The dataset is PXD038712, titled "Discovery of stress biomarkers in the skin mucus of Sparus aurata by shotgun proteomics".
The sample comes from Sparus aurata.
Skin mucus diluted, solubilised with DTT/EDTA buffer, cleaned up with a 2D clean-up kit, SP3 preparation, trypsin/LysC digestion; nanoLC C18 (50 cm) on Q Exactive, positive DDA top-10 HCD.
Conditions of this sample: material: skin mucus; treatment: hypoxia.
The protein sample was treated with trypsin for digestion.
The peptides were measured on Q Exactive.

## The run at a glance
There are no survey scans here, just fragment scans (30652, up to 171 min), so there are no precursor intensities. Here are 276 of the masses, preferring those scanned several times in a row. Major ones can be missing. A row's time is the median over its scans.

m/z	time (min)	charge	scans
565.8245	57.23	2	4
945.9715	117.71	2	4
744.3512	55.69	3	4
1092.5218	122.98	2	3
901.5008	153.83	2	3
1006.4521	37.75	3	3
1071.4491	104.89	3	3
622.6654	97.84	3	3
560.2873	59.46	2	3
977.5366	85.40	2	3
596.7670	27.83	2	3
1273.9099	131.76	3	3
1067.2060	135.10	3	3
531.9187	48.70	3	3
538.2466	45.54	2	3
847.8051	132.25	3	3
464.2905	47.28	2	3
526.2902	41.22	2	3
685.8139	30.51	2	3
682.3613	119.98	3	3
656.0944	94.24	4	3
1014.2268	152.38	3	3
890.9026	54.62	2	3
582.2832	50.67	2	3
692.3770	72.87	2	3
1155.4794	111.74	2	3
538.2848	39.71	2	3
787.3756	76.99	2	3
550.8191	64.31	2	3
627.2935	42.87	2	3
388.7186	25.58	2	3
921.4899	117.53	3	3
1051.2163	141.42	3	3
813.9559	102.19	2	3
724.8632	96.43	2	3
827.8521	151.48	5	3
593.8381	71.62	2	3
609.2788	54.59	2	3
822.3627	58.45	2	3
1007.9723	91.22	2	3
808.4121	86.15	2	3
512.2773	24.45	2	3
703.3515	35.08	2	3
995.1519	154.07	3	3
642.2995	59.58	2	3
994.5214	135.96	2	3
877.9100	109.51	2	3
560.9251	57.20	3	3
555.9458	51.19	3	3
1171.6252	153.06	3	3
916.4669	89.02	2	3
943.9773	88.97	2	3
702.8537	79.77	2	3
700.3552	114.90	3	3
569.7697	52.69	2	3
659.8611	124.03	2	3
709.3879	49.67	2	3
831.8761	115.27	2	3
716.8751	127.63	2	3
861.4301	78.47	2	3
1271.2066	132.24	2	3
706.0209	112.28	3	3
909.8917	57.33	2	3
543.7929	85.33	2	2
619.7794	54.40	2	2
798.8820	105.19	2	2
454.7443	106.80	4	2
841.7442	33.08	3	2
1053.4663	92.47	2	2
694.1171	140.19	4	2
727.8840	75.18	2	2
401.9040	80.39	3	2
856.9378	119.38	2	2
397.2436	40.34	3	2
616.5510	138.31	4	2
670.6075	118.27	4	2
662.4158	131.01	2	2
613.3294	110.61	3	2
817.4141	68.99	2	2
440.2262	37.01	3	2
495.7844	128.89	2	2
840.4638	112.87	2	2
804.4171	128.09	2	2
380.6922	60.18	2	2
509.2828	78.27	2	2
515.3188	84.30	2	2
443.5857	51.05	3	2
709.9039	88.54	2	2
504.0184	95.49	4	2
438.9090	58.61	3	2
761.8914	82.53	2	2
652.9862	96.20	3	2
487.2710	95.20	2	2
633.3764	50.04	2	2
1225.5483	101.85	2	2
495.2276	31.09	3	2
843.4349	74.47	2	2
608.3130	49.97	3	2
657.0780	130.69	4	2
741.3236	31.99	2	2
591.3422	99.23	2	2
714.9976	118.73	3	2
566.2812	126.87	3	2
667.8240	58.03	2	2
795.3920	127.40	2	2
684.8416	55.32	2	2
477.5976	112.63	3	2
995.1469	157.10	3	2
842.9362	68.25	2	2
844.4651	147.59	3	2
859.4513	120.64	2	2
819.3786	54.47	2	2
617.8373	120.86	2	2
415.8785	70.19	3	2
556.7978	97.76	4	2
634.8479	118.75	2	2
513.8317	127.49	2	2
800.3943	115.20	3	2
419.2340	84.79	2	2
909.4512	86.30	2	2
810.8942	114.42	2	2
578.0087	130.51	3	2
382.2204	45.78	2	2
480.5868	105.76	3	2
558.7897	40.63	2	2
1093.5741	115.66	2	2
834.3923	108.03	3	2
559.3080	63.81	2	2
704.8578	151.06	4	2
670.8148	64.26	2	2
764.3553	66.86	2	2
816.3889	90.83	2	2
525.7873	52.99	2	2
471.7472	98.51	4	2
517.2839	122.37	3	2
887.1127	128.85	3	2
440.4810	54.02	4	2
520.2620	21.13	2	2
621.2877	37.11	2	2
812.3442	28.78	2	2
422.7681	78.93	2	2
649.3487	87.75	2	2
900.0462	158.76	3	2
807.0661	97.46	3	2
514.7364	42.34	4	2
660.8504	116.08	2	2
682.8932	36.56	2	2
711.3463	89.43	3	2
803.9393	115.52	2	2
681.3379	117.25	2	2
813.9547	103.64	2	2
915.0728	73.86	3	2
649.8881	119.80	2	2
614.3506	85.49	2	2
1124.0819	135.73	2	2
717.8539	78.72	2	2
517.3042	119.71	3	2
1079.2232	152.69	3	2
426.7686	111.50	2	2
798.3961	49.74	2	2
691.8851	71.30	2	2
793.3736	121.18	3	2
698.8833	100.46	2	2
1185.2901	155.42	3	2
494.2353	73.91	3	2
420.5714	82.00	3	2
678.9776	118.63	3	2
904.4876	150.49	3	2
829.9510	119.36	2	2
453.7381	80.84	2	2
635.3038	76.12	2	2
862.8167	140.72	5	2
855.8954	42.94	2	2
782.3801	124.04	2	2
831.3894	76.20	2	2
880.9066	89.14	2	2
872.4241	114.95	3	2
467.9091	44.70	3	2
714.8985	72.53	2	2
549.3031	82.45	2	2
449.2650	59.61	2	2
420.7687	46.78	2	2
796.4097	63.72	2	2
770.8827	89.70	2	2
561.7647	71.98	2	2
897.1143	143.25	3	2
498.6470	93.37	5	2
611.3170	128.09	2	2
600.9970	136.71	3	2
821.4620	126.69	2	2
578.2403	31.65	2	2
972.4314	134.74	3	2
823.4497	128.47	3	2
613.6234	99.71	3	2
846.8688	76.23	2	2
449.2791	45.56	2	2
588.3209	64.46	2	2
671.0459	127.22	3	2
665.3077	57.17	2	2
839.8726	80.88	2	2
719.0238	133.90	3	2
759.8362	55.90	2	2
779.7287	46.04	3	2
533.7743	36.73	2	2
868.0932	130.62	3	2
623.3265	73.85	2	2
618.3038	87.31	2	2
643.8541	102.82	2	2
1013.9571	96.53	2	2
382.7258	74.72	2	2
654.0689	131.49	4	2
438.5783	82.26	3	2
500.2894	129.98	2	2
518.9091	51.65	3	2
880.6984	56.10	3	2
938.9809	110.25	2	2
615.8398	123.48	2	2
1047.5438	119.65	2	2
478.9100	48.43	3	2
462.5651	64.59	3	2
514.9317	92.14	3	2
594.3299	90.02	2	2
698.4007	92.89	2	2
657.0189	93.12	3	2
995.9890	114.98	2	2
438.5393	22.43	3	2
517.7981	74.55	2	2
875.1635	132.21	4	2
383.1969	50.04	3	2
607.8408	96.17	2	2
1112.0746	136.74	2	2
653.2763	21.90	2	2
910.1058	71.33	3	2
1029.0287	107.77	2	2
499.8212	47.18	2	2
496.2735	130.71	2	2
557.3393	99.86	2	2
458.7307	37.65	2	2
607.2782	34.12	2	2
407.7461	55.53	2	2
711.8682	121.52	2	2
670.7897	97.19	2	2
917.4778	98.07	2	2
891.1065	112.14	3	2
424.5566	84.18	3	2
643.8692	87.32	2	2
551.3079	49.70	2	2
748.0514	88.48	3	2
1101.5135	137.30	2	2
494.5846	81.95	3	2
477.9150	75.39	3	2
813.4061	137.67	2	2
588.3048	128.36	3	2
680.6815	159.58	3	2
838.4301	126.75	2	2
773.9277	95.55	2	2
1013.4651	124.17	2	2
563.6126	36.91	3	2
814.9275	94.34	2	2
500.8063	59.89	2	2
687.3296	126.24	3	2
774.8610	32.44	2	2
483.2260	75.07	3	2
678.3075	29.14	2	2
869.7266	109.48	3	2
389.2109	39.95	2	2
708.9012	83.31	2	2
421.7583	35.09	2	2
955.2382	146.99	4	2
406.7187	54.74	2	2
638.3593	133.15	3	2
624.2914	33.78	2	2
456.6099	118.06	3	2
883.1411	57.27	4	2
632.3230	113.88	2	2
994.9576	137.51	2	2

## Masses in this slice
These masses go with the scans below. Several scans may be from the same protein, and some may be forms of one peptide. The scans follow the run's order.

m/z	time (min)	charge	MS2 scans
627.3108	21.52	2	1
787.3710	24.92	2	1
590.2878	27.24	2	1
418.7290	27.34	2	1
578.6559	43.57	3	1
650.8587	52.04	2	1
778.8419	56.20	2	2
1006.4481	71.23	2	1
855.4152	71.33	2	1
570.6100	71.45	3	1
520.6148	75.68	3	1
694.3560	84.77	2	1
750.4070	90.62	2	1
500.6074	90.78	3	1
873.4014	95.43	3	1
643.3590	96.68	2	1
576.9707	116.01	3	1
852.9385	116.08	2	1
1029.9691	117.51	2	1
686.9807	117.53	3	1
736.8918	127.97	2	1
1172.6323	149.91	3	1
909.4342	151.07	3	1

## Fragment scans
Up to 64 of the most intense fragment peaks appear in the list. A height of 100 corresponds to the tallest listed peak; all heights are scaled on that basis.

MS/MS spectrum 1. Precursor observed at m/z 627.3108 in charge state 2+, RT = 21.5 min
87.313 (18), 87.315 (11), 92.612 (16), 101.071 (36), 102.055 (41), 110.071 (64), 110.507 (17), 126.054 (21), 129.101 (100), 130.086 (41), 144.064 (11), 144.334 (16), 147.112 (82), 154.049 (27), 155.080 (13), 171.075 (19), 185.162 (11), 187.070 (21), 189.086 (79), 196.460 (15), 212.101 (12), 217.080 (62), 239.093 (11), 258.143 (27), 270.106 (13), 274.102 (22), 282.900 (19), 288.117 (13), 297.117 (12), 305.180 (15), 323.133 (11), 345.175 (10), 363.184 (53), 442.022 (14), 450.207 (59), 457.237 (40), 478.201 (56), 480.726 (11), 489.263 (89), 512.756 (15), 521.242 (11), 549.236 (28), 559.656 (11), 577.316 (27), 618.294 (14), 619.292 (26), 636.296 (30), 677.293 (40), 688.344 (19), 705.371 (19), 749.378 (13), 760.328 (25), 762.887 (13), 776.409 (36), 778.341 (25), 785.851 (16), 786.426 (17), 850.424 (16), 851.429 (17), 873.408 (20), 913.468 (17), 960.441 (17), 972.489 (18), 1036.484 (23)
Sequence: [Gln->pyro-Glu]-QTQHAQTLSEK
Estimated confidence: 0.99
Peak identities:
ion	m/z
y(1)-H2O	129.101
y(1)	147.112
immonium H	110.071
a(4)	450.207
b(4)	478.201
y(3)	363.184
y(1)-NH3	130.086
immonium E	102.055
y(8)^2	457.237
b(6)	677.293
y(7)	776.409
immonium Q	101.071
b(5)	549.236
y(2)-H2O	258.143
y(5)	577.316
b(7)	778.341
b(7)-H2O	760.328
b(8)-H2O	873.408
y(6)	705.371
y(6)-NH3	688.344
b(9)-H2O	960.441
y(8)	913.468
y(9)-NH3^2	512.756
parent-H2O^2	618.294
b(3)-H2O	323.133
b(9)-H2O^2	480.726
a(5)	521.242
y(3)-H2O	345.175
Looks chimeric with: SEGETIM[Oxidation]PSTGK (2+), giving b(2) 217.080, b(3) 274.102, y(3) 305.180, y(5) 489.263, y(6) 636.296, y(7) 749.378, y(8) 850.424, y(10) 1036.484

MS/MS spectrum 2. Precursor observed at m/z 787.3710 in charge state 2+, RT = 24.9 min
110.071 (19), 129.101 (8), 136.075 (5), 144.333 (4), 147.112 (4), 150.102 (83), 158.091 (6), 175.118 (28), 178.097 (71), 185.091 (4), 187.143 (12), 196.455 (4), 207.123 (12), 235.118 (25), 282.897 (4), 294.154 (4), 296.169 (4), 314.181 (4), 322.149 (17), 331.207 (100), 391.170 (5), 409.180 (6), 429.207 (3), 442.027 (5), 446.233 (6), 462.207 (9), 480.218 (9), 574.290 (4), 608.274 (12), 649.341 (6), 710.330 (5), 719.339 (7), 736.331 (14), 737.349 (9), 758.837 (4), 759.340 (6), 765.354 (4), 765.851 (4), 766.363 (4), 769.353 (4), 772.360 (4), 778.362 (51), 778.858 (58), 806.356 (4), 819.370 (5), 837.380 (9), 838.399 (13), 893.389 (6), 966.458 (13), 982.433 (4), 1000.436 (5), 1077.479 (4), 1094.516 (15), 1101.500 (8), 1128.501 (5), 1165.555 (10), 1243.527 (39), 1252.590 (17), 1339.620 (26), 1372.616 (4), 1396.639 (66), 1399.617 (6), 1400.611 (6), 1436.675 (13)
Sequence: HPSSLGGSSQYSGGPR
Estimated confidence: 0.90
Peak identities:
ion	m/z
parent-NH3^2	778.858
parent-H2O^2	778.362
y(1)	175.118
y(14)	1339.620
b(2)	235.118
immonium H	110.071
y(13)	1252.590
b(3)	322.149
y(15)	1436.675
a(2)	207.123
y(12)	1165.555
b(11)	1101.500
y(1)-NH3	158.091
b(15) iso1	1400.611
b(15)	1399.617
b(4)	409.180
b(4)-H2O	391.170
y(15)-NH3^2	710.330
immonium Y	136.075
a(3)	294.154

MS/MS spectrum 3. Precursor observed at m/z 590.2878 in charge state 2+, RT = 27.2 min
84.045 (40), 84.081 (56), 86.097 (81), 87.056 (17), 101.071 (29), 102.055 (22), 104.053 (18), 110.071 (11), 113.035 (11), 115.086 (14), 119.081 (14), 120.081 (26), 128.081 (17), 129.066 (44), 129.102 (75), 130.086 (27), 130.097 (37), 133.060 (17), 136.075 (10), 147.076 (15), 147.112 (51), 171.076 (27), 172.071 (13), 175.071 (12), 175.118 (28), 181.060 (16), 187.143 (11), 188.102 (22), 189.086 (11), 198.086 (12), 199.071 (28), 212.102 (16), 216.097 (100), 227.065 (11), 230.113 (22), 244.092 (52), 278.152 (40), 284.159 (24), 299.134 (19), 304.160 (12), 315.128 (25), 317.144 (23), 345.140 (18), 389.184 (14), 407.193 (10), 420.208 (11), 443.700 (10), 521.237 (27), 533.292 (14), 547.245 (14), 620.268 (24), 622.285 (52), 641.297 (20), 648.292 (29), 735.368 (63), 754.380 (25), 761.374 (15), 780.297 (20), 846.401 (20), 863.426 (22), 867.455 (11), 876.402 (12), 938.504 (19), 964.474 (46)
Sequence: TNTQLTNEMK
Estimated confidence: 0.99
Peak identities:
ion	m/z
b(2)	216.097
immonium L/I	86.097
y(1)-H2O	129.102
y(6)	735.368
immonium K-NH3	84.081
y(5)	622.285
int(NE)	244.092
y(1)	147.112
y(8)	964.474
immonium E-H2O	84.045
y(2)	278.152
immonium Q	101.071
b(2)-NH3	199.071
y(1)-NH3	130.086
y(4)	521.237
b(3)	317.144
y(7)	863.426
a(2)	188.102
immonium E	102.055
int(TQ)	230.113
y(7)-NH3	846.401
b(3)-H2O	299.134
immonium M	104.053
int(TNE)	345.140
immonium N	87.056
int(TQ-H2O)	212.102
y(3)-H2O	389.184
b(2)-H2O	198.086
y(3)	407.193

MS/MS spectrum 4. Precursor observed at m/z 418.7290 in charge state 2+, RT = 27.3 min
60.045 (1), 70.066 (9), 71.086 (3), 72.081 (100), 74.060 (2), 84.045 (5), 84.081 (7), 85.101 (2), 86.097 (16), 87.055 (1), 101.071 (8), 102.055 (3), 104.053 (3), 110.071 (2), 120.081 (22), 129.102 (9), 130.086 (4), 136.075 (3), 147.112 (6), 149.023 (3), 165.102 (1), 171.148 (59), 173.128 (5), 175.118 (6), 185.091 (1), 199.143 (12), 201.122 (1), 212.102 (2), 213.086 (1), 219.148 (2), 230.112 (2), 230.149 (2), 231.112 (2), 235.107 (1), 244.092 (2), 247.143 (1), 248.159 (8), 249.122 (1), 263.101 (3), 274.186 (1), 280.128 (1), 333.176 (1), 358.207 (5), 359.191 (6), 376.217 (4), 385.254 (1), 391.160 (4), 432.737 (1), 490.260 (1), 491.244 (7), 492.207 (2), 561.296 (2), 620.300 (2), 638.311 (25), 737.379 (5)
Sequence: VVFDQTK
Estimated confidence: 0.99
Peak identities:
ion	m/z
immonium V	72.081
a(2)	171.148
y(5)	638.311
immonium F	120.081
b(2)	199.143
y(1)-H2O	129.102
immonium Q	101.071
y(2)	248.159
immonium K-NH3	84.081
y(4)	491.244
y(1)	147.112
y(3)-NH3	359.191
y(6)	737.379
y(3)-H2O	358.207
immonium Q-NH3	84.045
y(3)	376.217
int(FDQ)	391.160
y(1)-NH3	130.086
int(FD)	263.101
int(FDQT)	492.207
int(DQ)	244.092
immonium T	74.060
y(2)-H2O	230.149
int(QT)	230.112
y(5)-H2O	620.300
int(QT-H2O)	212.102
int(VF-CO)	219.148
int(VF)	247.143
int(FD-CO)	235.107

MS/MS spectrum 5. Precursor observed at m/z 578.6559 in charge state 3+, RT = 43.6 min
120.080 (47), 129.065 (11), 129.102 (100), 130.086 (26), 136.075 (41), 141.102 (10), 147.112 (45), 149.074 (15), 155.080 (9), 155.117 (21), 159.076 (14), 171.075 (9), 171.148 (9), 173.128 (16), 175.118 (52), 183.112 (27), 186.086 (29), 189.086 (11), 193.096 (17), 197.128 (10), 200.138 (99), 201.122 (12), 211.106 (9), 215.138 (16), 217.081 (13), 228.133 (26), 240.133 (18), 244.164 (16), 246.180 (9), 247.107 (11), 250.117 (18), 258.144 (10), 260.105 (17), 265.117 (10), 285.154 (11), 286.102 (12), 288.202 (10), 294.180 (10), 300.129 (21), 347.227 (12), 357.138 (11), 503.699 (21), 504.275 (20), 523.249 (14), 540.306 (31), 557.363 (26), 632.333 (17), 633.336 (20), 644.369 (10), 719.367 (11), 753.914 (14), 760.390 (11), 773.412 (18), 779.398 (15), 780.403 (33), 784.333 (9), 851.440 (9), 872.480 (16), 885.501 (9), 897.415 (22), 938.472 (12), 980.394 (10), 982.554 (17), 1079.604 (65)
Sequence: NLNGQKPPGAAEPITVK
Estimated confidence: 0.99
Peak identities:
ion	m/z
y(1)-H2O	129.102
a(2)	200.138
y(11)	1079.604
y(1)	147.112
y(11)^2	540.306
y(5)	557.363
b(2)	228.133
y(1)-NH3	130.086
int(NGQ)	300.129
y(10)	982.554
int(PPGAAE)	523.249
y(15)^2	753.914
y(3)	347.227
int(LNG)	285.154
y(9)	885.501
b(2)-NH3	211.106
y(2)	246.180

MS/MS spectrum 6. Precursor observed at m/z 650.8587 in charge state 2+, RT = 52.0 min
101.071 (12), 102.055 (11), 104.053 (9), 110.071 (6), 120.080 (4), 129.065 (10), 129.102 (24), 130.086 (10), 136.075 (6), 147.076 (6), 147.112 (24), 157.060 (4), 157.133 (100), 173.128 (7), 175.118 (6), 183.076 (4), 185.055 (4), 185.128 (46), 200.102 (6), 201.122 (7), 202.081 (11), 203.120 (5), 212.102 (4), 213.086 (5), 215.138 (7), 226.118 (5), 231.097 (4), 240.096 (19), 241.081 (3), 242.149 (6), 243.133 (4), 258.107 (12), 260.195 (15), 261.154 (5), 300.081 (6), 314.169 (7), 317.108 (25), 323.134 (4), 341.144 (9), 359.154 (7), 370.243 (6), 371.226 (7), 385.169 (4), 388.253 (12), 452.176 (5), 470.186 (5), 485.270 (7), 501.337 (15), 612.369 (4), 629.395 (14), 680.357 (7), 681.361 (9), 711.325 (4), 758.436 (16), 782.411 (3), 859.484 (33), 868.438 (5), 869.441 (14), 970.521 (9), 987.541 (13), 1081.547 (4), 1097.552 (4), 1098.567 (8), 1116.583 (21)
Sequence: AIEQTEQLQLK
Estimated confidence: 0.99
Peak identities:
ion	m/z
a(2)	157.133
b(2)	185.128
y(7)	859.484
y(1)-H2O	129.102
y(1)	147.112
y(9)	1116.583
int(EQ-H2O)	240.096
y(6)	758.436
y(2)	260.195
y(4)	501.337
y(5)	629.395
y(8)	987.541
immonium Q	101.071
y(3)	388.253
int(EQ)	258.107
immonium E	102.055
y(1)-NH3	130.086
y(8)-NH3	970.521
int(EQT-H2O)	341.144
y(9)-H2O	1098.567
int(EQT)	359.154
y(8)-H2O^2	485.270
y(3)-NH3	371.226
b(3)	314.169
int(IE-CO)	215.138
y(3)-H2O	370.243
int(QL)	242.149
int(TE-H2O)	213.086
int(IE)	243.133
int(TE)	231.097
y(5)-NH3	612.369

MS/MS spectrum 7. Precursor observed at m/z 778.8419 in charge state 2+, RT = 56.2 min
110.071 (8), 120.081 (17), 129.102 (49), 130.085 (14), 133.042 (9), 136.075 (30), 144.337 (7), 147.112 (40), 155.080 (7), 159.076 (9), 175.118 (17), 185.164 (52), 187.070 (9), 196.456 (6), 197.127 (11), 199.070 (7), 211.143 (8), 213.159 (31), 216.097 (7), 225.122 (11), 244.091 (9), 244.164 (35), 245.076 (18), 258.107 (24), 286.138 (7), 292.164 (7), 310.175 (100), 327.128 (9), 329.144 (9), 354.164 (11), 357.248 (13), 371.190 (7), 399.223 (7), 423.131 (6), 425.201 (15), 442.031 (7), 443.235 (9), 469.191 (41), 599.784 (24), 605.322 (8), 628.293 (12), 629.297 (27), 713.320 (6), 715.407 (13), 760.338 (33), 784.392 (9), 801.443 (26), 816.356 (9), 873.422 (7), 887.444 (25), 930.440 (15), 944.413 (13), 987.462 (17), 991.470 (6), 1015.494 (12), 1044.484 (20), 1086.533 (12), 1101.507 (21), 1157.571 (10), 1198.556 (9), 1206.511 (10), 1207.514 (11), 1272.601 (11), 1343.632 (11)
Sequence: DADGPGGGGLMGENGPR
Estimated confidence: 0.99
Peak identities:
ion	m/z
y(7)	760.338
y(6)	629.297
y(13)^2	599.784
y(12)	1101.507
y(11)	1044.484
y(1)	175.118
y(10)	987.462
y(9)	930.440
y(14)^2	628.293
a(2)	159.076
y(13)	1198.556
int(ADG)	244.091
y(4)	443.235
int(DGPG)	327.128
b(2)	187.070
y(8)	873.422

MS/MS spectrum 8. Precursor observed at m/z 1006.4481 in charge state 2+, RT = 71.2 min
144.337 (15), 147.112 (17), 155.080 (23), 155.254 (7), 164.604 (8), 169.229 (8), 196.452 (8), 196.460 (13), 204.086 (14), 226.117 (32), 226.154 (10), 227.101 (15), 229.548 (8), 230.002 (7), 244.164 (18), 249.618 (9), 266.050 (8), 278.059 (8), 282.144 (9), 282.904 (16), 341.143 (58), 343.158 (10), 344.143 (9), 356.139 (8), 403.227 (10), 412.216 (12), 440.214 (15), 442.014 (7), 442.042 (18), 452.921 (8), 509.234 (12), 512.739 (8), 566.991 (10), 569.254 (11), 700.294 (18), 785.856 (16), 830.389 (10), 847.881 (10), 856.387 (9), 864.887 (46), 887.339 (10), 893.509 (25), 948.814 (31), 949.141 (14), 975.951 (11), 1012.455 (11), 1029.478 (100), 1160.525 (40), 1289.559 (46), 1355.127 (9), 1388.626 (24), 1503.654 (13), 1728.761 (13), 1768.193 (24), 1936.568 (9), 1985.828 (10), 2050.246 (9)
Sequence: GPEPQDVEMPEEEAANAAK
Estimated confidence: 0.99
Peak identities:
ion	m/z
y(10)	1029.478
int(PQD)	341.143
y(12)	1289.559
y(16)^2	864.887
y(11)	1160.525
y(13)	1388.626
b(2)	155.080
int(PQDVEM)	700.294
y(1)	147.112
int(PQDV)	440.214
y(16)	1728.761
y(14)	1503.654
b(5)	509.234
int(PQDVE)	569.254
y(10)-NH3	1012.455
int(QDV)	343.158
y(4)	403.227
int(DVE)	344.143

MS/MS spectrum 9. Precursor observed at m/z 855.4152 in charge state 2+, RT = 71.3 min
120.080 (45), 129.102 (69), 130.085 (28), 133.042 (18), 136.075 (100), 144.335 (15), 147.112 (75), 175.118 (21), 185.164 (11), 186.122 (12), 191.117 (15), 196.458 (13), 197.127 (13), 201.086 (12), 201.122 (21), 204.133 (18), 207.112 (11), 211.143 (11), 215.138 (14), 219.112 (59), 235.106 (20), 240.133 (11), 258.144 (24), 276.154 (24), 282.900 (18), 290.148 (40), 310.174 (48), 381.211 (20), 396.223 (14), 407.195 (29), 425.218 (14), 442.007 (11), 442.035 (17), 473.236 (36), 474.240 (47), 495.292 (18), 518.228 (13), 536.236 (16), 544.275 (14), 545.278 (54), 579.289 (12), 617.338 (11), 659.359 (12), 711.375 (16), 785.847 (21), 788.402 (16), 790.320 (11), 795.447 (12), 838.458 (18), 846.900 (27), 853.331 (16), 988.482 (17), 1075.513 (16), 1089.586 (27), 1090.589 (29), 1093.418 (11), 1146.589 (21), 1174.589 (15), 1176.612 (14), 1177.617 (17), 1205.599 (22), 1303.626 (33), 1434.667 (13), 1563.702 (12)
Sequence: RNQFLEAESVEMEK
Estimated confidence: 0.99
Peak identities:
ion	m/z
y(1)	147.112
y(1)-H2O	129.102
immonium F	120.080
b(11)	1303.626
y(3)	407.195
y(1)-NH3	130.085
parent-NH3^2	846.900
y(2)	276.154
y(2)-H2O	258.144
a(10)	1146.589
b(8)	988.482
b(9)	1075.513
b(6)	788.402
y(4)	536.236
b(10)	1174.589
y(4)-H2O	518.228
b(12)	1434.667
b(13)	1563.702
b(5)	659.359

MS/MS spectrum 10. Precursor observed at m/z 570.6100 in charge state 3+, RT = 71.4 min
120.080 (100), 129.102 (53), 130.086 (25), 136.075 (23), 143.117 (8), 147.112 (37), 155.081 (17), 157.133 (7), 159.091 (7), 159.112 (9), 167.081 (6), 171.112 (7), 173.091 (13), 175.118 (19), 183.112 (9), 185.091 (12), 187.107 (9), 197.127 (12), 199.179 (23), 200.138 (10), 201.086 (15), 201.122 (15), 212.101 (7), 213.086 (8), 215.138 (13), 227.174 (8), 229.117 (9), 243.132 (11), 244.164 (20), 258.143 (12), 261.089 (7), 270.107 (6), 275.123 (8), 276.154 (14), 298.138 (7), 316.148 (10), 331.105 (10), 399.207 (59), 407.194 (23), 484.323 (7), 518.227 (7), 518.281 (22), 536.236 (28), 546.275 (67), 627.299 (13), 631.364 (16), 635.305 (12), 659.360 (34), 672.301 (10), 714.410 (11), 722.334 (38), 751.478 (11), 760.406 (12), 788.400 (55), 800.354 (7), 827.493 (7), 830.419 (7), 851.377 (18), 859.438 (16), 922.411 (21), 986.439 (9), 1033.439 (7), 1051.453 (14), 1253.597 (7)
The same neutral mass as scan 9, at another charge and at about the same time. Shared peaks include scan 9's b(5), b(6), y(1), y(2), y(3) and y(4).
Sequence: RNQFLEAESVEMEK
Estimated confidence: 0.99
Peak identities:
ion	m/z
immonium F	120.080
b(4)	546.275
b(3)	399.207
b(6)	788.400
y(1)-H2O	129.102
y(6)	722.334
y(1)	147.112
b(5)	659.360
y(4)	536.236
y(1)-NH3	130.086
y(3)	407.194
a(4)	518.281
y(8)	922.411
y(7)	851.377
a(5)	631.364
b(7)	859.438
int(VE-CO)	201.122
int(EA)	201.086
y(2)	276.154
y(9)	1051.453
int(EA-CO)	173.091
int(LE-CO)	215.138
a(6)	760.406
y(5)	635.305
y(2)-H2O	258.143
int(LE)	243.132
int(ESV)	316.148
int(SV-CO)	159.112
int(VE)	229.117
int(SV)	187.107
int(ESV-H2O)	298.138
y(4)-H2O	518.227
y(9)-H2O	1033.439
int(EM)	261.089

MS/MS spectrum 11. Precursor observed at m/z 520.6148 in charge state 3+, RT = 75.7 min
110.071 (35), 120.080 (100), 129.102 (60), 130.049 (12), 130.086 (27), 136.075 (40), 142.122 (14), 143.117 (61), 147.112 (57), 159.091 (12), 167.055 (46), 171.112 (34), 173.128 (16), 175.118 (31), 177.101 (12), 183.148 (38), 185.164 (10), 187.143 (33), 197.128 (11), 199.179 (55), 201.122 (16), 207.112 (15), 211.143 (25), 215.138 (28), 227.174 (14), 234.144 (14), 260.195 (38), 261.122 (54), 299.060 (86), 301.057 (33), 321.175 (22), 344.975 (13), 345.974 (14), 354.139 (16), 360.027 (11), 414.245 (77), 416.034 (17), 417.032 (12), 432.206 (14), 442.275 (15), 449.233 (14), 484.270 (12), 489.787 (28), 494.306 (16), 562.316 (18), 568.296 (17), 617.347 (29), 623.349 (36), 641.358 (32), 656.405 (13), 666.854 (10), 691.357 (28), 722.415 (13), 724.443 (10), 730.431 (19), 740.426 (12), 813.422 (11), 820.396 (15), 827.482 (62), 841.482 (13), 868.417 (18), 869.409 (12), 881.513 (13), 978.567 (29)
Sequence: ELRLEVEELQSSK
Estimated confidence: 0.99
Peak identities:
ion	m/z
y(1)-H2O	129.102
y(1)	147.112
b(5)-H2O	623.349
b(5)	641.358
a(2)	215.138
y(6)	691.357
y(1)-NH3	130.086
y(3)	321.175
y(5)	562.316
b(4)-H2O	494.306
y(7)	820.396
y(4)	449.233
y(4)-NH3	432.206
y(2)	234.144
b(6)-H2O	722.415
b(6)	740.426

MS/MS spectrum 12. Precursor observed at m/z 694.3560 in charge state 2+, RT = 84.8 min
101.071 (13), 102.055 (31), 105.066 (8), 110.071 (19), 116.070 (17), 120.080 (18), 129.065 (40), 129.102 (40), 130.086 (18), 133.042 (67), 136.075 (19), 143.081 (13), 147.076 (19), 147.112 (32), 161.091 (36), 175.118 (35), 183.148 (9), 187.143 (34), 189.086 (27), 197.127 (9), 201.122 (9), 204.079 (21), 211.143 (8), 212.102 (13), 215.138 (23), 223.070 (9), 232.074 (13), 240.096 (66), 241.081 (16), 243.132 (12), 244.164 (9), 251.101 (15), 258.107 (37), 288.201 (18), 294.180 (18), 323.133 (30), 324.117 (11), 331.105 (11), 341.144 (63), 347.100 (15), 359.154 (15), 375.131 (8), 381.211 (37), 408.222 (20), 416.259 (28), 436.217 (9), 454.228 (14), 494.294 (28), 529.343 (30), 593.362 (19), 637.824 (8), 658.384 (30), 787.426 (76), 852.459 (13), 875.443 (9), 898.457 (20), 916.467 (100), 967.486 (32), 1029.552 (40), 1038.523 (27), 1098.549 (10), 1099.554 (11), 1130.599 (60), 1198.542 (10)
Sequence: EQTLEEEIQLR
Estimated confidence: 0.99
Peak identities:
ion	m/z
y(7)	916.467
y(6)	787.426
b(2)-H2O	240.096
b(3)-H2O	341.144
y(9)	1130.599
y(8)	1029.552
b(2)	258.107
y(1)	175.118
int(TL-CO)	187.143
a(1)	102.055
y(4)	529.343
y(5)	658.384
y(3)	416.259
int(TL)	215.138
y(7)-H2O	898.457
y(2)	288.201
b(2)-NH3	241.081
b(3)	359.154
b(4)-H2O	454.228
immonium Q	101.071
int(LE)	243.132
int(TL-H2O)	197.127

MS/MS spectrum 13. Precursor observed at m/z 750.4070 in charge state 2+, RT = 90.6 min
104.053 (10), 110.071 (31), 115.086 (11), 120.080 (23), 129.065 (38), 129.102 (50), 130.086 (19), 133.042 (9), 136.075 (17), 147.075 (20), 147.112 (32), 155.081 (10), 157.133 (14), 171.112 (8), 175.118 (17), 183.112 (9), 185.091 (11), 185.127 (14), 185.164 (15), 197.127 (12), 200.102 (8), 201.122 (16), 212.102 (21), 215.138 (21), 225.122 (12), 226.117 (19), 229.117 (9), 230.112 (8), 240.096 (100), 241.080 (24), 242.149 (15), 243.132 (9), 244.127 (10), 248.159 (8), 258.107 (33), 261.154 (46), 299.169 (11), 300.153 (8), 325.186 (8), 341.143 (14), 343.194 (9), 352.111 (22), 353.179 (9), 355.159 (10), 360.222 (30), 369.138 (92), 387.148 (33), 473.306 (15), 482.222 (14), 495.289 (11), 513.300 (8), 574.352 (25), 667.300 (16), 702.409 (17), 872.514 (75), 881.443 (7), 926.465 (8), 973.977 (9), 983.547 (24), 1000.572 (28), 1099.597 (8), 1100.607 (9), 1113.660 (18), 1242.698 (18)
Sequence: EQELQGLQTLVNK
Estimated confidence: 0.99
Peak identities:
ion	m/z
b(2)-H2O	240.096
b(3)-H2O	369.138
y(8)	872.514
y(1)-H2O	129.102
y(2)	261.154
b(2)	258.107
b(3)	387.148
y(1)	147.112
y(3)	360.222
y(9)	1000.572
y(5)	574.352
y(9)-NH3	983.547
b(2)-NH3	241.080
int(TL)	215.138
y(1)-NH3	130.086
y(10)	1113.660
y(11)	1242.698
y(6)	702.409
b(6)-H2O	667.300
y(4)	473.306
int(LQ)	242.149
b(4)-H2O	482.222
int(TL-H2O)	197.127
int(EL-H2O)	225.122
int(LQG)	299.169
y(2)-NH3	244.127
int(EL)	243.132
y(3)-NH3	343.194
int(GL)	171.112
a(2)	230.112

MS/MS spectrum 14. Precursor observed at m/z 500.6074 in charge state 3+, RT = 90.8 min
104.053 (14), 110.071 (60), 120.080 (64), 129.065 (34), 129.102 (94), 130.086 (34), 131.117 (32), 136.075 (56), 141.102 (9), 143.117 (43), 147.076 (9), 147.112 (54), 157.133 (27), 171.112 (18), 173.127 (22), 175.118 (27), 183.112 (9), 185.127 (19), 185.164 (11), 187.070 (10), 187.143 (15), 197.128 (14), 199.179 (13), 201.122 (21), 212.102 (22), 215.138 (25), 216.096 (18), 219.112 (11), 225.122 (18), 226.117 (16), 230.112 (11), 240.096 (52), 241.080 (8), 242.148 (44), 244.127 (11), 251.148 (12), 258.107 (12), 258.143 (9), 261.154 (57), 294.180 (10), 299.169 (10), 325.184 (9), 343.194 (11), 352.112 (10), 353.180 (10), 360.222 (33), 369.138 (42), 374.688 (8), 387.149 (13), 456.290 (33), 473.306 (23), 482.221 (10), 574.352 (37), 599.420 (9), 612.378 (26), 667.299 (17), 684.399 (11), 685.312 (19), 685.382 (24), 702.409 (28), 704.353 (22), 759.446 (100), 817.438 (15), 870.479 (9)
Same neutral mass as scan 13, in a different charge state and at about the same time. Shared peaks include scan 13's b(2), b(3), y(1), y(2), y(3), y(4), y(5) and y(6).
Sequence: EQELQGLQTLVNK
Estimated confidence: 0.99
Peak identities:
ion	m/z
y(1)-H2O	129.102
y(2)	261.154
y(1)	147.112
b(2)-H2O	240.096
b(3)-H2O	369.138
y(5)	574.352
y(1)-NH3	130.086
y(3)	360.222
y(6)	702.409
y(6)-NH3	685.382
y(4)	473.306
b(6)	685.312
b(6)-H2O	667.299
b(3)	387.149
b(2)	258.107
a(2)	230.112
y(6)-H2O	684.399
y(2)-NH3	244.127
y(3)-NH3	343.194
b(4)-H2O	482.221
int(LQG)	299.169
b(2)-NH3	241.080

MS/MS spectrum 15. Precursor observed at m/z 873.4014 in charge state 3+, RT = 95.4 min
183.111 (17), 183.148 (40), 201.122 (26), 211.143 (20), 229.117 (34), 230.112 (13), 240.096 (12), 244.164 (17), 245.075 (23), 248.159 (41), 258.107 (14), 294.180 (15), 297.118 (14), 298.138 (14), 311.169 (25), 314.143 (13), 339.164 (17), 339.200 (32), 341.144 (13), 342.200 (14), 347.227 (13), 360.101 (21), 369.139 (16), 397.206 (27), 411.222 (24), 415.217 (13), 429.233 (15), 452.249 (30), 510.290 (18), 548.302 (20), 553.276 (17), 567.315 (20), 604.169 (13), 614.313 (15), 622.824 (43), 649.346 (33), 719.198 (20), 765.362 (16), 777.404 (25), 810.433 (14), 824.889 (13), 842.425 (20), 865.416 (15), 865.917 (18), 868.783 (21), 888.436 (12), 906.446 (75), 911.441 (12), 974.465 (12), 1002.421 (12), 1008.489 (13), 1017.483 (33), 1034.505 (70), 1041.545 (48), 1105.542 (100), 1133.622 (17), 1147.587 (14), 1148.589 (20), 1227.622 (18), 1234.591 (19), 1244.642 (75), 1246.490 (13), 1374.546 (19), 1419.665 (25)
Sequence: LDLSVDDEDEDQPLQEQTNSVTK
Estimated confidence: 0.99
Peak identities:
ion	m/z
y(8)	906.446
y(11)	1244.642
y(9)	1034.505
y(11)^2	622.824
y(2)	248.159
int(PL-CO)	183.148
b(2)	229.117
y(6)	649.346
y(9)-NH3	1017.483
int(QPL)	339.200
a(2)	201.122
y(7)	777.404
b(4)-H2O	411.222
int(DE)	245.075
int(DDE)	360.101
y(5)	548.302
int(PL)	211.143
y(10) iso1	1148.589
b(12)	1374.546
y(11)-NH3	1227.622
b(5)-H2O	510.290
b(4)	429.233
y(11)-NH3^2	614.313
int(QE)	258.107
y(10)	1147.587
b(3)	342.200
int(DLSV)	415.217
int(DQP)	341.144
y(3)	347.227
int(QT)	230.112
b(11)	1246.490
int(QE-H2O)	240.096
y(8)-H2O	888.436
b(9)	1002.421

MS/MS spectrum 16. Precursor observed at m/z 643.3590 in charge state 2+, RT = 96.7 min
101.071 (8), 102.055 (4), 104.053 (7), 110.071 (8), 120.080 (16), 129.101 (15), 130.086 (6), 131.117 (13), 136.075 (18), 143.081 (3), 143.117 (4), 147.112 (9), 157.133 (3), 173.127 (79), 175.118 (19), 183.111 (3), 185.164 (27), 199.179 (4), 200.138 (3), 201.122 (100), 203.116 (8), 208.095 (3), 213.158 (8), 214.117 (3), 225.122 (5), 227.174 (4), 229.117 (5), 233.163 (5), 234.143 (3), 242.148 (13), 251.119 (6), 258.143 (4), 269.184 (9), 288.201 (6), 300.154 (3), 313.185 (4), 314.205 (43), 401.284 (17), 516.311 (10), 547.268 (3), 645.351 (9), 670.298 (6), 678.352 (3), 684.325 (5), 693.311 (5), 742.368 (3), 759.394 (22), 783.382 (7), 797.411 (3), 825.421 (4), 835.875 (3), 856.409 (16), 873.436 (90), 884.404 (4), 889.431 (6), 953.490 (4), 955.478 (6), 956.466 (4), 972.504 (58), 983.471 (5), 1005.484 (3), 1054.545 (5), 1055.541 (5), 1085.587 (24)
Sequence: SLLVNNEDLLR
Estimated confidence: 0.99
Peak identities:
ion	m/z
b(2)	201.122
y(7)	873.436
a(2)	173.127
y(8)	972.504
b(3)	314.205
int(LV-CO)	185.164
y(9)	1085.587
y(6)	759.394
y(1)	175.118
y(3)	401.284
y(7)-NH3	856.409
y(4)	516.311
y(5)	645.351
int(LV)	213.158
y(2)	288.201
y(8)-NH3	955.478
int(DL)	229.117
int(LL-CO)	199.179
immonium E	102.055
int(LL)	227.174
int(VN)	214.117
y(6)-NH3	742.368
b(2)-H2O	183.111

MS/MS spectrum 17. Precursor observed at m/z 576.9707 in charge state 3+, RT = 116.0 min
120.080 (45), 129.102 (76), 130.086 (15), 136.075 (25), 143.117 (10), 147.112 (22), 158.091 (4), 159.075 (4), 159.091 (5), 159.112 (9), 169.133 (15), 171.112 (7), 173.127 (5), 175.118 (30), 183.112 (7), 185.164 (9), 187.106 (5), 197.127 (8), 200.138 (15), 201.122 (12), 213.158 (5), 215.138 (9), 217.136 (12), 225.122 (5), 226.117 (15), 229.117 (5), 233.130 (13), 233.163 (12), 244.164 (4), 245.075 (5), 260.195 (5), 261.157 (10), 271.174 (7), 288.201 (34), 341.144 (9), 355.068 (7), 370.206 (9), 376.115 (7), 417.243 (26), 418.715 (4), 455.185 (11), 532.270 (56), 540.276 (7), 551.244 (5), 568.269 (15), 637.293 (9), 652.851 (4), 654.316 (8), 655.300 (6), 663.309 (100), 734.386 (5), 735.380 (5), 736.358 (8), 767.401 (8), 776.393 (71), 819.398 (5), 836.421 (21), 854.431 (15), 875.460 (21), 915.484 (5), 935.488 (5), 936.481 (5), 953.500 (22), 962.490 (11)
Sequence: IFIMATHGILSSDAPR
Estimated confidence: 0.50
Other possibilities: HGNEDTIREM[Oxidation]LRIK as its M+1 isotope [0.05]
More than one sequence is compatible with the scan.
Peak identities, taking the likeliest candidate:
ion	m/z
immonium F	120.080
y(1)	175.118
a(2)	233.163
b(2)	261.157
y(9)	915.484
y(1)-NH3	158.091

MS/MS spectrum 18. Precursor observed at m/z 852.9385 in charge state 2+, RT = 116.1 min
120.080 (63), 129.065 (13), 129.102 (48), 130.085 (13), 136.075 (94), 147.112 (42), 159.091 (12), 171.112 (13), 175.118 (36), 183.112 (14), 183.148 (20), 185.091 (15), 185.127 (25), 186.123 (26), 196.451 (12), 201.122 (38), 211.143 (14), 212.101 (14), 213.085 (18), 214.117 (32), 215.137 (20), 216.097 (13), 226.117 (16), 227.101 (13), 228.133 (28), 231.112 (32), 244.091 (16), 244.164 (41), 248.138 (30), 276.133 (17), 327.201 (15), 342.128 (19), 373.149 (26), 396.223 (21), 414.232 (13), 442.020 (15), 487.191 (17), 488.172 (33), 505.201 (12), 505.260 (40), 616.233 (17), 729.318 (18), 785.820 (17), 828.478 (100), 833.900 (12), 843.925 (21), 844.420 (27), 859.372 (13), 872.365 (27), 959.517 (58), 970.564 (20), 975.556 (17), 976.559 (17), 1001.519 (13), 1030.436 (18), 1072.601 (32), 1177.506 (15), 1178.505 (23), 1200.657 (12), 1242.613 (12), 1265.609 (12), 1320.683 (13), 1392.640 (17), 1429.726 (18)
Sequence: QFNDQLMPLISSSPK
Estimated confidence: 0.99
Peak identities:
ion	m/z
y(8)	828.478
immonium F	120.080
y(9)	959.517
y(1)-H2O	129.102
y(1)	147.112
y(2)	244.164
y(5)	505.260
int(IS)	201.122
b(4)-NH3	488.172
y(10)	1072.601
a(2)	248.138
parent-NH3^2	844.420
b(3)-NH3	373.149
parent-H2O^2	843.925
int(PL-CO)	183.148
y(13)	1429.726
b(6)-NH3	729.318
b(5)-NH3	616.233
b(4)-H2O	487.191
b(2)	276.133
int(DQ)	244.091
int(SP)	185.091
int(PL)	211.143
int(IS-H2O)	183.112
int(DQ-CO)	216.097
y(1)-NH3	130.085
b(7)-H2O	859.372
b(4)	505.201
y(11)	1200.657

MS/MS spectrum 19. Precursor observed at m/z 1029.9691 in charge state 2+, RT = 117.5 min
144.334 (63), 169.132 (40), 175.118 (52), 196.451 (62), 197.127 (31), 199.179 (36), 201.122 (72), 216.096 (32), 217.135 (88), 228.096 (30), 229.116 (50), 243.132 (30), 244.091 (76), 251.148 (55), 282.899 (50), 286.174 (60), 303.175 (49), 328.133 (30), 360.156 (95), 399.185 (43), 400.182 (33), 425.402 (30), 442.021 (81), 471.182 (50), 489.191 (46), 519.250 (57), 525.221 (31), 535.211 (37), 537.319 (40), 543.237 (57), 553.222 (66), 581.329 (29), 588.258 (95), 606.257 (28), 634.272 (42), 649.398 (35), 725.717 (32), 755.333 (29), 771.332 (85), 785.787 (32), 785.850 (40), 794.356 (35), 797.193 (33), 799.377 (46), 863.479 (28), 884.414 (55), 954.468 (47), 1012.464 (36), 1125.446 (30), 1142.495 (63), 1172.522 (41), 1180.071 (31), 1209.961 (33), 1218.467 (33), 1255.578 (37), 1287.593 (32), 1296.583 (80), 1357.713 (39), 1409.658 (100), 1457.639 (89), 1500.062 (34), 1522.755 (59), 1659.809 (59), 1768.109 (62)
Sequence: MIDLESDLEELHDSEQR
Estimated confidence: 0.99
Peak identities:
ion	m/z
b(3)	360.156
y(12)	1457.639
a(2)	217.135
y(6)	771.332
y(9)	1142.495
y(4)	519.250
y(7)	884.414
y(1)	175.118
y(2)	303.175
y(5)	634.272
y(10)	1255.578

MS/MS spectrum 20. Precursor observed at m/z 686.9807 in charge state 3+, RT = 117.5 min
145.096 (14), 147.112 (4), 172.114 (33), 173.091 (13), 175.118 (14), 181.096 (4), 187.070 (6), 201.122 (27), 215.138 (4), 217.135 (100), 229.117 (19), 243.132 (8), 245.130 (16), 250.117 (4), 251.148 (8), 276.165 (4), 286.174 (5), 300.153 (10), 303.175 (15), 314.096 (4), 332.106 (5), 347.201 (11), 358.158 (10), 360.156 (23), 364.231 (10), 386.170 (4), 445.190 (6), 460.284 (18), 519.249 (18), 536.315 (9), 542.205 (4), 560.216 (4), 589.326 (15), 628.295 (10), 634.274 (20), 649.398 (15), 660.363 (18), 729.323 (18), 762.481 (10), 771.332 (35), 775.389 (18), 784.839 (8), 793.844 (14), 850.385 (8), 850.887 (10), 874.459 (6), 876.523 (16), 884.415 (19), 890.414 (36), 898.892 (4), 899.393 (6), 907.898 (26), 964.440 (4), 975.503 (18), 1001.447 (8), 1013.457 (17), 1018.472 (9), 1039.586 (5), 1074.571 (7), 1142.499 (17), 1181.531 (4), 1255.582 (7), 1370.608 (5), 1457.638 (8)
Same neutral mass as scan 19, in a different charge state and at about the same time. Recurring here: scan 19's y(2), y(4), y(5), y(6), y(7), y(9), y(10) and y(12).
Sequence: MIDLESDLEELHDSEQR
Estimated confidence: 0.99
Peak identities:
ion	m/z
a(2)	217.135
y(6)	771.332
int(ID-CO)	201.122
y(15)^2	907.898
b(3)	360.156
y(5)	634.274
int(ID)	229.117
y(7)	884.415
y(4)	519.249
y(12)^2	729.323
y(9)	1142.499
y(8)	1013.457
b(2)	245.130
y(2)	303.175
y(13)^2	793.844
y(1)	175.118
int(DLE)	358.158
y(10)^2	628.295
y(14)^2 iso1	850.887
y(14)^2	850.385
int(LE)	243.132
y(12)	1457.638
int(LH)	251.148
y(13)-H2O^2	784.839
y(10)	1255.582
int(DLES)	445.190
y(15)-NH3^2	899.393
int(ESD)	332.106
y(11)	1370.608
int(ESD-H2O)	314.096
y(15)-H2O^2	898.892
y(16)^2	964.440
y(6)^2	386.170
int(LE-CO)	215.138
Looks chimeric with: TAIIHLINYQDDAELATR (3+), giving b(2) 173.091, y(2) 276.165, b(3) 286.174, y(3) 347.201, y(4) 460.284, b(5) 536.315, y(5) 589.326, b(6) 649.398, y(6) 660.363, b(7) 762.481, y(7) 775.389, b(8) 876.523, y(8) 890.414, y(9) 1018.472, b(9) 1039.586, y(10) 1181.531

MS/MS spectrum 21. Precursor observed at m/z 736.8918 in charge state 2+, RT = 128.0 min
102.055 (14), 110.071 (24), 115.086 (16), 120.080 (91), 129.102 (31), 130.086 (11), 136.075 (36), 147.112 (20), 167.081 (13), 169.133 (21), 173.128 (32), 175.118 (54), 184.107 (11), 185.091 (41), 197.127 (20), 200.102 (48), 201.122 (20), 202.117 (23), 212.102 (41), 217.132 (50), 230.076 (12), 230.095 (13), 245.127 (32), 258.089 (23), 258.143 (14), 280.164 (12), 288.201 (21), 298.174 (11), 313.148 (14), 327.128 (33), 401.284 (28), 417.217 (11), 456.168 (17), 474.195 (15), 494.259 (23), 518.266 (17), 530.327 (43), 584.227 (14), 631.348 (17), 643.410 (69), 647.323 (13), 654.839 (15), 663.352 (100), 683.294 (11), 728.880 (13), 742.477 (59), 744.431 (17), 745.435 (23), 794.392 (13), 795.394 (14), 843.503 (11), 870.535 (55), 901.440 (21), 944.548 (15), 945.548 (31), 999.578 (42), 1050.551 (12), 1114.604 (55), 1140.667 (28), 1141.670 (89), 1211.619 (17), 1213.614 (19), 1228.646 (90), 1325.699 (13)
Sequence: SITGVLPYFPYSK as its M+1 isotope
Estimated confidence: 0.50
Other possibilities: NMIDPLGTNSLGLK [0.15]
More than one sequence is compatible with the scan.
Peak identities, taking the likeliest candidate:
ion	m/z
immonium F	120.080
immonium Y	136.075
a(2)	173.128
y(1)-H2O	129.102
y(4)	494.259
y(7)	901.440
y(1)	147.112
b(2)	201.122
y(1)-NH3	130.086

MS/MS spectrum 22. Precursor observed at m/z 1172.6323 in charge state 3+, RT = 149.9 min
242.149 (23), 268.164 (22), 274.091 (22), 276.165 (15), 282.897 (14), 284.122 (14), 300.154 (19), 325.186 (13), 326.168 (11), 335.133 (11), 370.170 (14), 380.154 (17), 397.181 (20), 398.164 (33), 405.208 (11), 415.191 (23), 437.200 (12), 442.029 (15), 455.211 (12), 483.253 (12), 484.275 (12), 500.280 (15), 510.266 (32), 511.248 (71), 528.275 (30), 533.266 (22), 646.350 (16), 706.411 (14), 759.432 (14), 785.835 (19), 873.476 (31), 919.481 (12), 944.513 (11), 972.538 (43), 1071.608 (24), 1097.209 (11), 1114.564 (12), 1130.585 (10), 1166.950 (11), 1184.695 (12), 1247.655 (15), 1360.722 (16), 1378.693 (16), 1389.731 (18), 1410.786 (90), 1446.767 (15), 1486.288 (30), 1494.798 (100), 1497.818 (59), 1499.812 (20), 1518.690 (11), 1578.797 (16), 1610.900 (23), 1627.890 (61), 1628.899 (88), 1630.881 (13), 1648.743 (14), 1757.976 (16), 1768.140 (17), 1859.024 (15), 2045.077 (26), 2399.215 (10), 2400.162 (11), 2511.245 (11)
Sequence: QATNLPLGPIIDTHGETFLSPELVVNLLQETR
Estimated confidence: 0.99
Peak identities:
ion	m/z
y(27)^2	1494.798
y(12)	1410.786
b(5)-NH3	511.248
y(13)	1497.818
y(8)	972.538
b(4)-NH3	398.164
b(5)-H2O	510.266
y(7)	873.476
y(27)-NH3^2	1486.288
b(5)	528.275
y(18)	2045.077
y(9)	1071.608
y(14)	1610.900
b(4)	415.191
int(LQ)	242.149
y(4)	533.266
int(PLG)	268.164
b(4)-H2O	397.181
y(25)^2	1389.731
y(15)	1757.976
y(5)	646.350
y(16)	1859.024
a(5)	500.280
y(2)	276.165
y(6)	759.432
b(3)-NH3	284.122
int(NLP)	325.186
y(10)	1184.695
int(LLQE)	484.275
y(3)	405.208
parent-NH3^3	1166.950

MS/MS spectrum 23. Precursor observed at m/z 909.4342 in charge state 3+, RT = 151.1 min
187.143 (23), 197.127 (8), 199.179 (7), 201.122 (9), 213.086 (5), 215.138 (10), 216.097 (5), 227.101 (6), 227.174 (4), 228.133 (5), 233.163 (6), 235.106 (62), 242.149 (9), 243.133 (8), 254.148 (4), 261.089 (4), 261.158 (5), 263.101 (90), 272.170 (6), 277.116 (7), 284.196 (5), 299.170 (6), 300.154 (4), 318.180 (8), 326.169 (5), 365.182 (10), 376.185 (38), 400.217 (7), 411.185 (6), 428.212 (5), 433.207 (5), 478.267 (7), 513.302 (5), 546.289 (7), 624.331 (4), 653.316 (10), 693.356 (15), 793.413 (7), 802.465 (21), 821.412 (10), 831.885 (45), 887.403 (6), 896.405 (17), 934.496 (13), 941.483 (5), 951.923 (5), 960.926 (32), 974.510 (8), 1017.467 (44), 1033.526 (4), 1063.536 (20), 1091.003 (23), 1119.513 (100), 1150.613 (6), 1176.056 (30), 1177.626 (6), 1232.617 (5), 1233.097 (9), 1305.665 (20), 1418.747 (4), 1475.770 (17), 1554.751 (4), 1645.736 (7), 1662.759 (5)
Sequence: DFLLGFLEEPMEMAEGDVQFRPR
Estimated confidence: 0.99
Peak identities:
ion	m/z
y(19)^2	1119.513
b(2)	263.101
a(2)	235.106
y(14)^2	831.885
y(17)^2	1017.467
b(3)	376.185
y(16)^2	960.926
y(20)^2	1176.056
y(18)^2	1091.003
y(6)	802.465
y(15)^2	896.405
b(6)	693.356
int(LE-CO)	215.138
y(11)^2	653.316
int(LE)	243.133
int(LGF)	318.180
y(8)	974.510
y(14)-NH3	1645.736
int(LL-CO)	199.179
b(5)	546.289
int(FL-CO)	233.163
y(2)	272.170
y(15)-H2O^2	887.403
int(EP)	227.101
int(FL)	261.158
y(14)	1662.759
y(16)-H2O^2	951.923
int(VQ)	228.133
int(LLG)	284.196
int(LL)	227.174
int(ME)	261.089

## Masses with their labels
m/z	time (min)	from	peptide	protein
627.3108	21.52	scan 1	[Gln->pyro-Glu]-QTQHAQTLSEK	Myosin tail domain-containing protein (A0A671VLB5)
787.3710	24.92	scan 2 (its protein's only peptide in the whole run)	HPSSLGGSSQYSGGPR	tnrc6ba (rests on one peptide)
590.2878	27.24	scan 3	TNTQLTNEMK	Myosin tail domain-containing protein (A0A671VLB5)
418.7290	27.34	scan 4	VVFDQTK	TPI1
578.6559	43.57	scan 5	NLNGQKPPGAAEPITVK	ELAVL1
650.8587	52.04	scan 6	AIEQTEQLQLK	Myosin tail domain-containing protein (A0A671VLB5)
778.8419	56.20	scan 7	DADGPGGGGLMGENGPR	Myosin tail domain-containing protein (A0A671VLB5)
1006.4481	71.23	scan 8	GPEPQDVEMPEEEAANAAK	PSMD3
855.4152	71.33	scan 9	RNQFLEAESVEMEK	Myosin tail domain-containing protein (A0A671VLB5)
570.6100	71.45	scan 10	RNQFLEAESVEMEK	Myosin tail domain-containing protein (A0A671VLB5)
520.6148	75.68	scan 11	ELRLEVEELQSSK	Myosin tail domain-containing protein (A0A671VLB5)
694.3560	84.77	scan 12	EQTLEEEIQLR	Myosin tail domain-containing protein (A0A671VLB5)
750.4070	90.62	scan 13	EQELQGLQTLVNK	Myosin tail domain-containing protein (A0A671VLB5)
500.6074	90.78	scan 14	EQELQGLQTLVNK	Myosin tail domain-containing protein (A0A671VLB5)
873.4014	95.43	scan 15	LDLSVDDEDEDQPLQEQTNSVTK	Myosin tail domain-containing protein (A0A671VLB5)
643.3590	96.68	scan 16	SLLVNNEDLLR	Myosin tail domain-containing protein (A0A671VLB5)
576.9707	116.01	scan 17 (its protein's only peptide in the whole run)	IFIMATHGILSSDAPR (only a guess)	PRPSAP2, if the peptide is right (rests on one peptide)
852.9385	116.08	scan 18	QFNDQLMPLISSSPK	EXOC5
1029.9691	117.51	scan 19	MIDLESDLEELHDSEQR	Myosin tail domain-containing protein (A0A671VLB5)
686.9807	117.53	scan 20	MIDLESDLEELHDSEQR	Myosin tail domain-containing protein (A0A671VLB5)
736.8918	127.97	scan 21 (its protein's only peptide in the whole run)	SITGVLPYFPYSK as its M+1 isotope (only a guess)	PRPSAP2, if the peptide is right (rests on one peptide)
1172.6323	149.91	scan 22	QATNLPLGPIIDTHGETFLSPELVVNLLQETR	EXOC5
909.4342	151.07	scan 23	DFLLGFLEEPMEMAEGDVQFRPR	PSMD3

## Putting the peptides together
- Scans 1, 3, 6, 7, 9, 10, 11, 12, 13, 14, 15, 16, 19 and 20: 11 peptides of Myosin tail domain-containing protein (LOC115593208, A0A671VLB5). These scans cover residues 430-446, 599-612, 623-643, 708-718, 793-805, 818-828, 870-886, 894-904, 928-940 and 1072-1094 of its 1095 residues.
- Scans 8 and 23: 2 peptides of 26S proteasome non-ATPase regulatory subunit 3 (PSMD3, A0A671WHM3). These scans cover residues 28-46 and 113-135 of its 519 residues.
- Scans 18 and 22: 2 peptides of Exocyst complex component 5 (EXOC5, A0A671UQN4). These scans cover residues 393-424 and 499-513 of its 710 residues.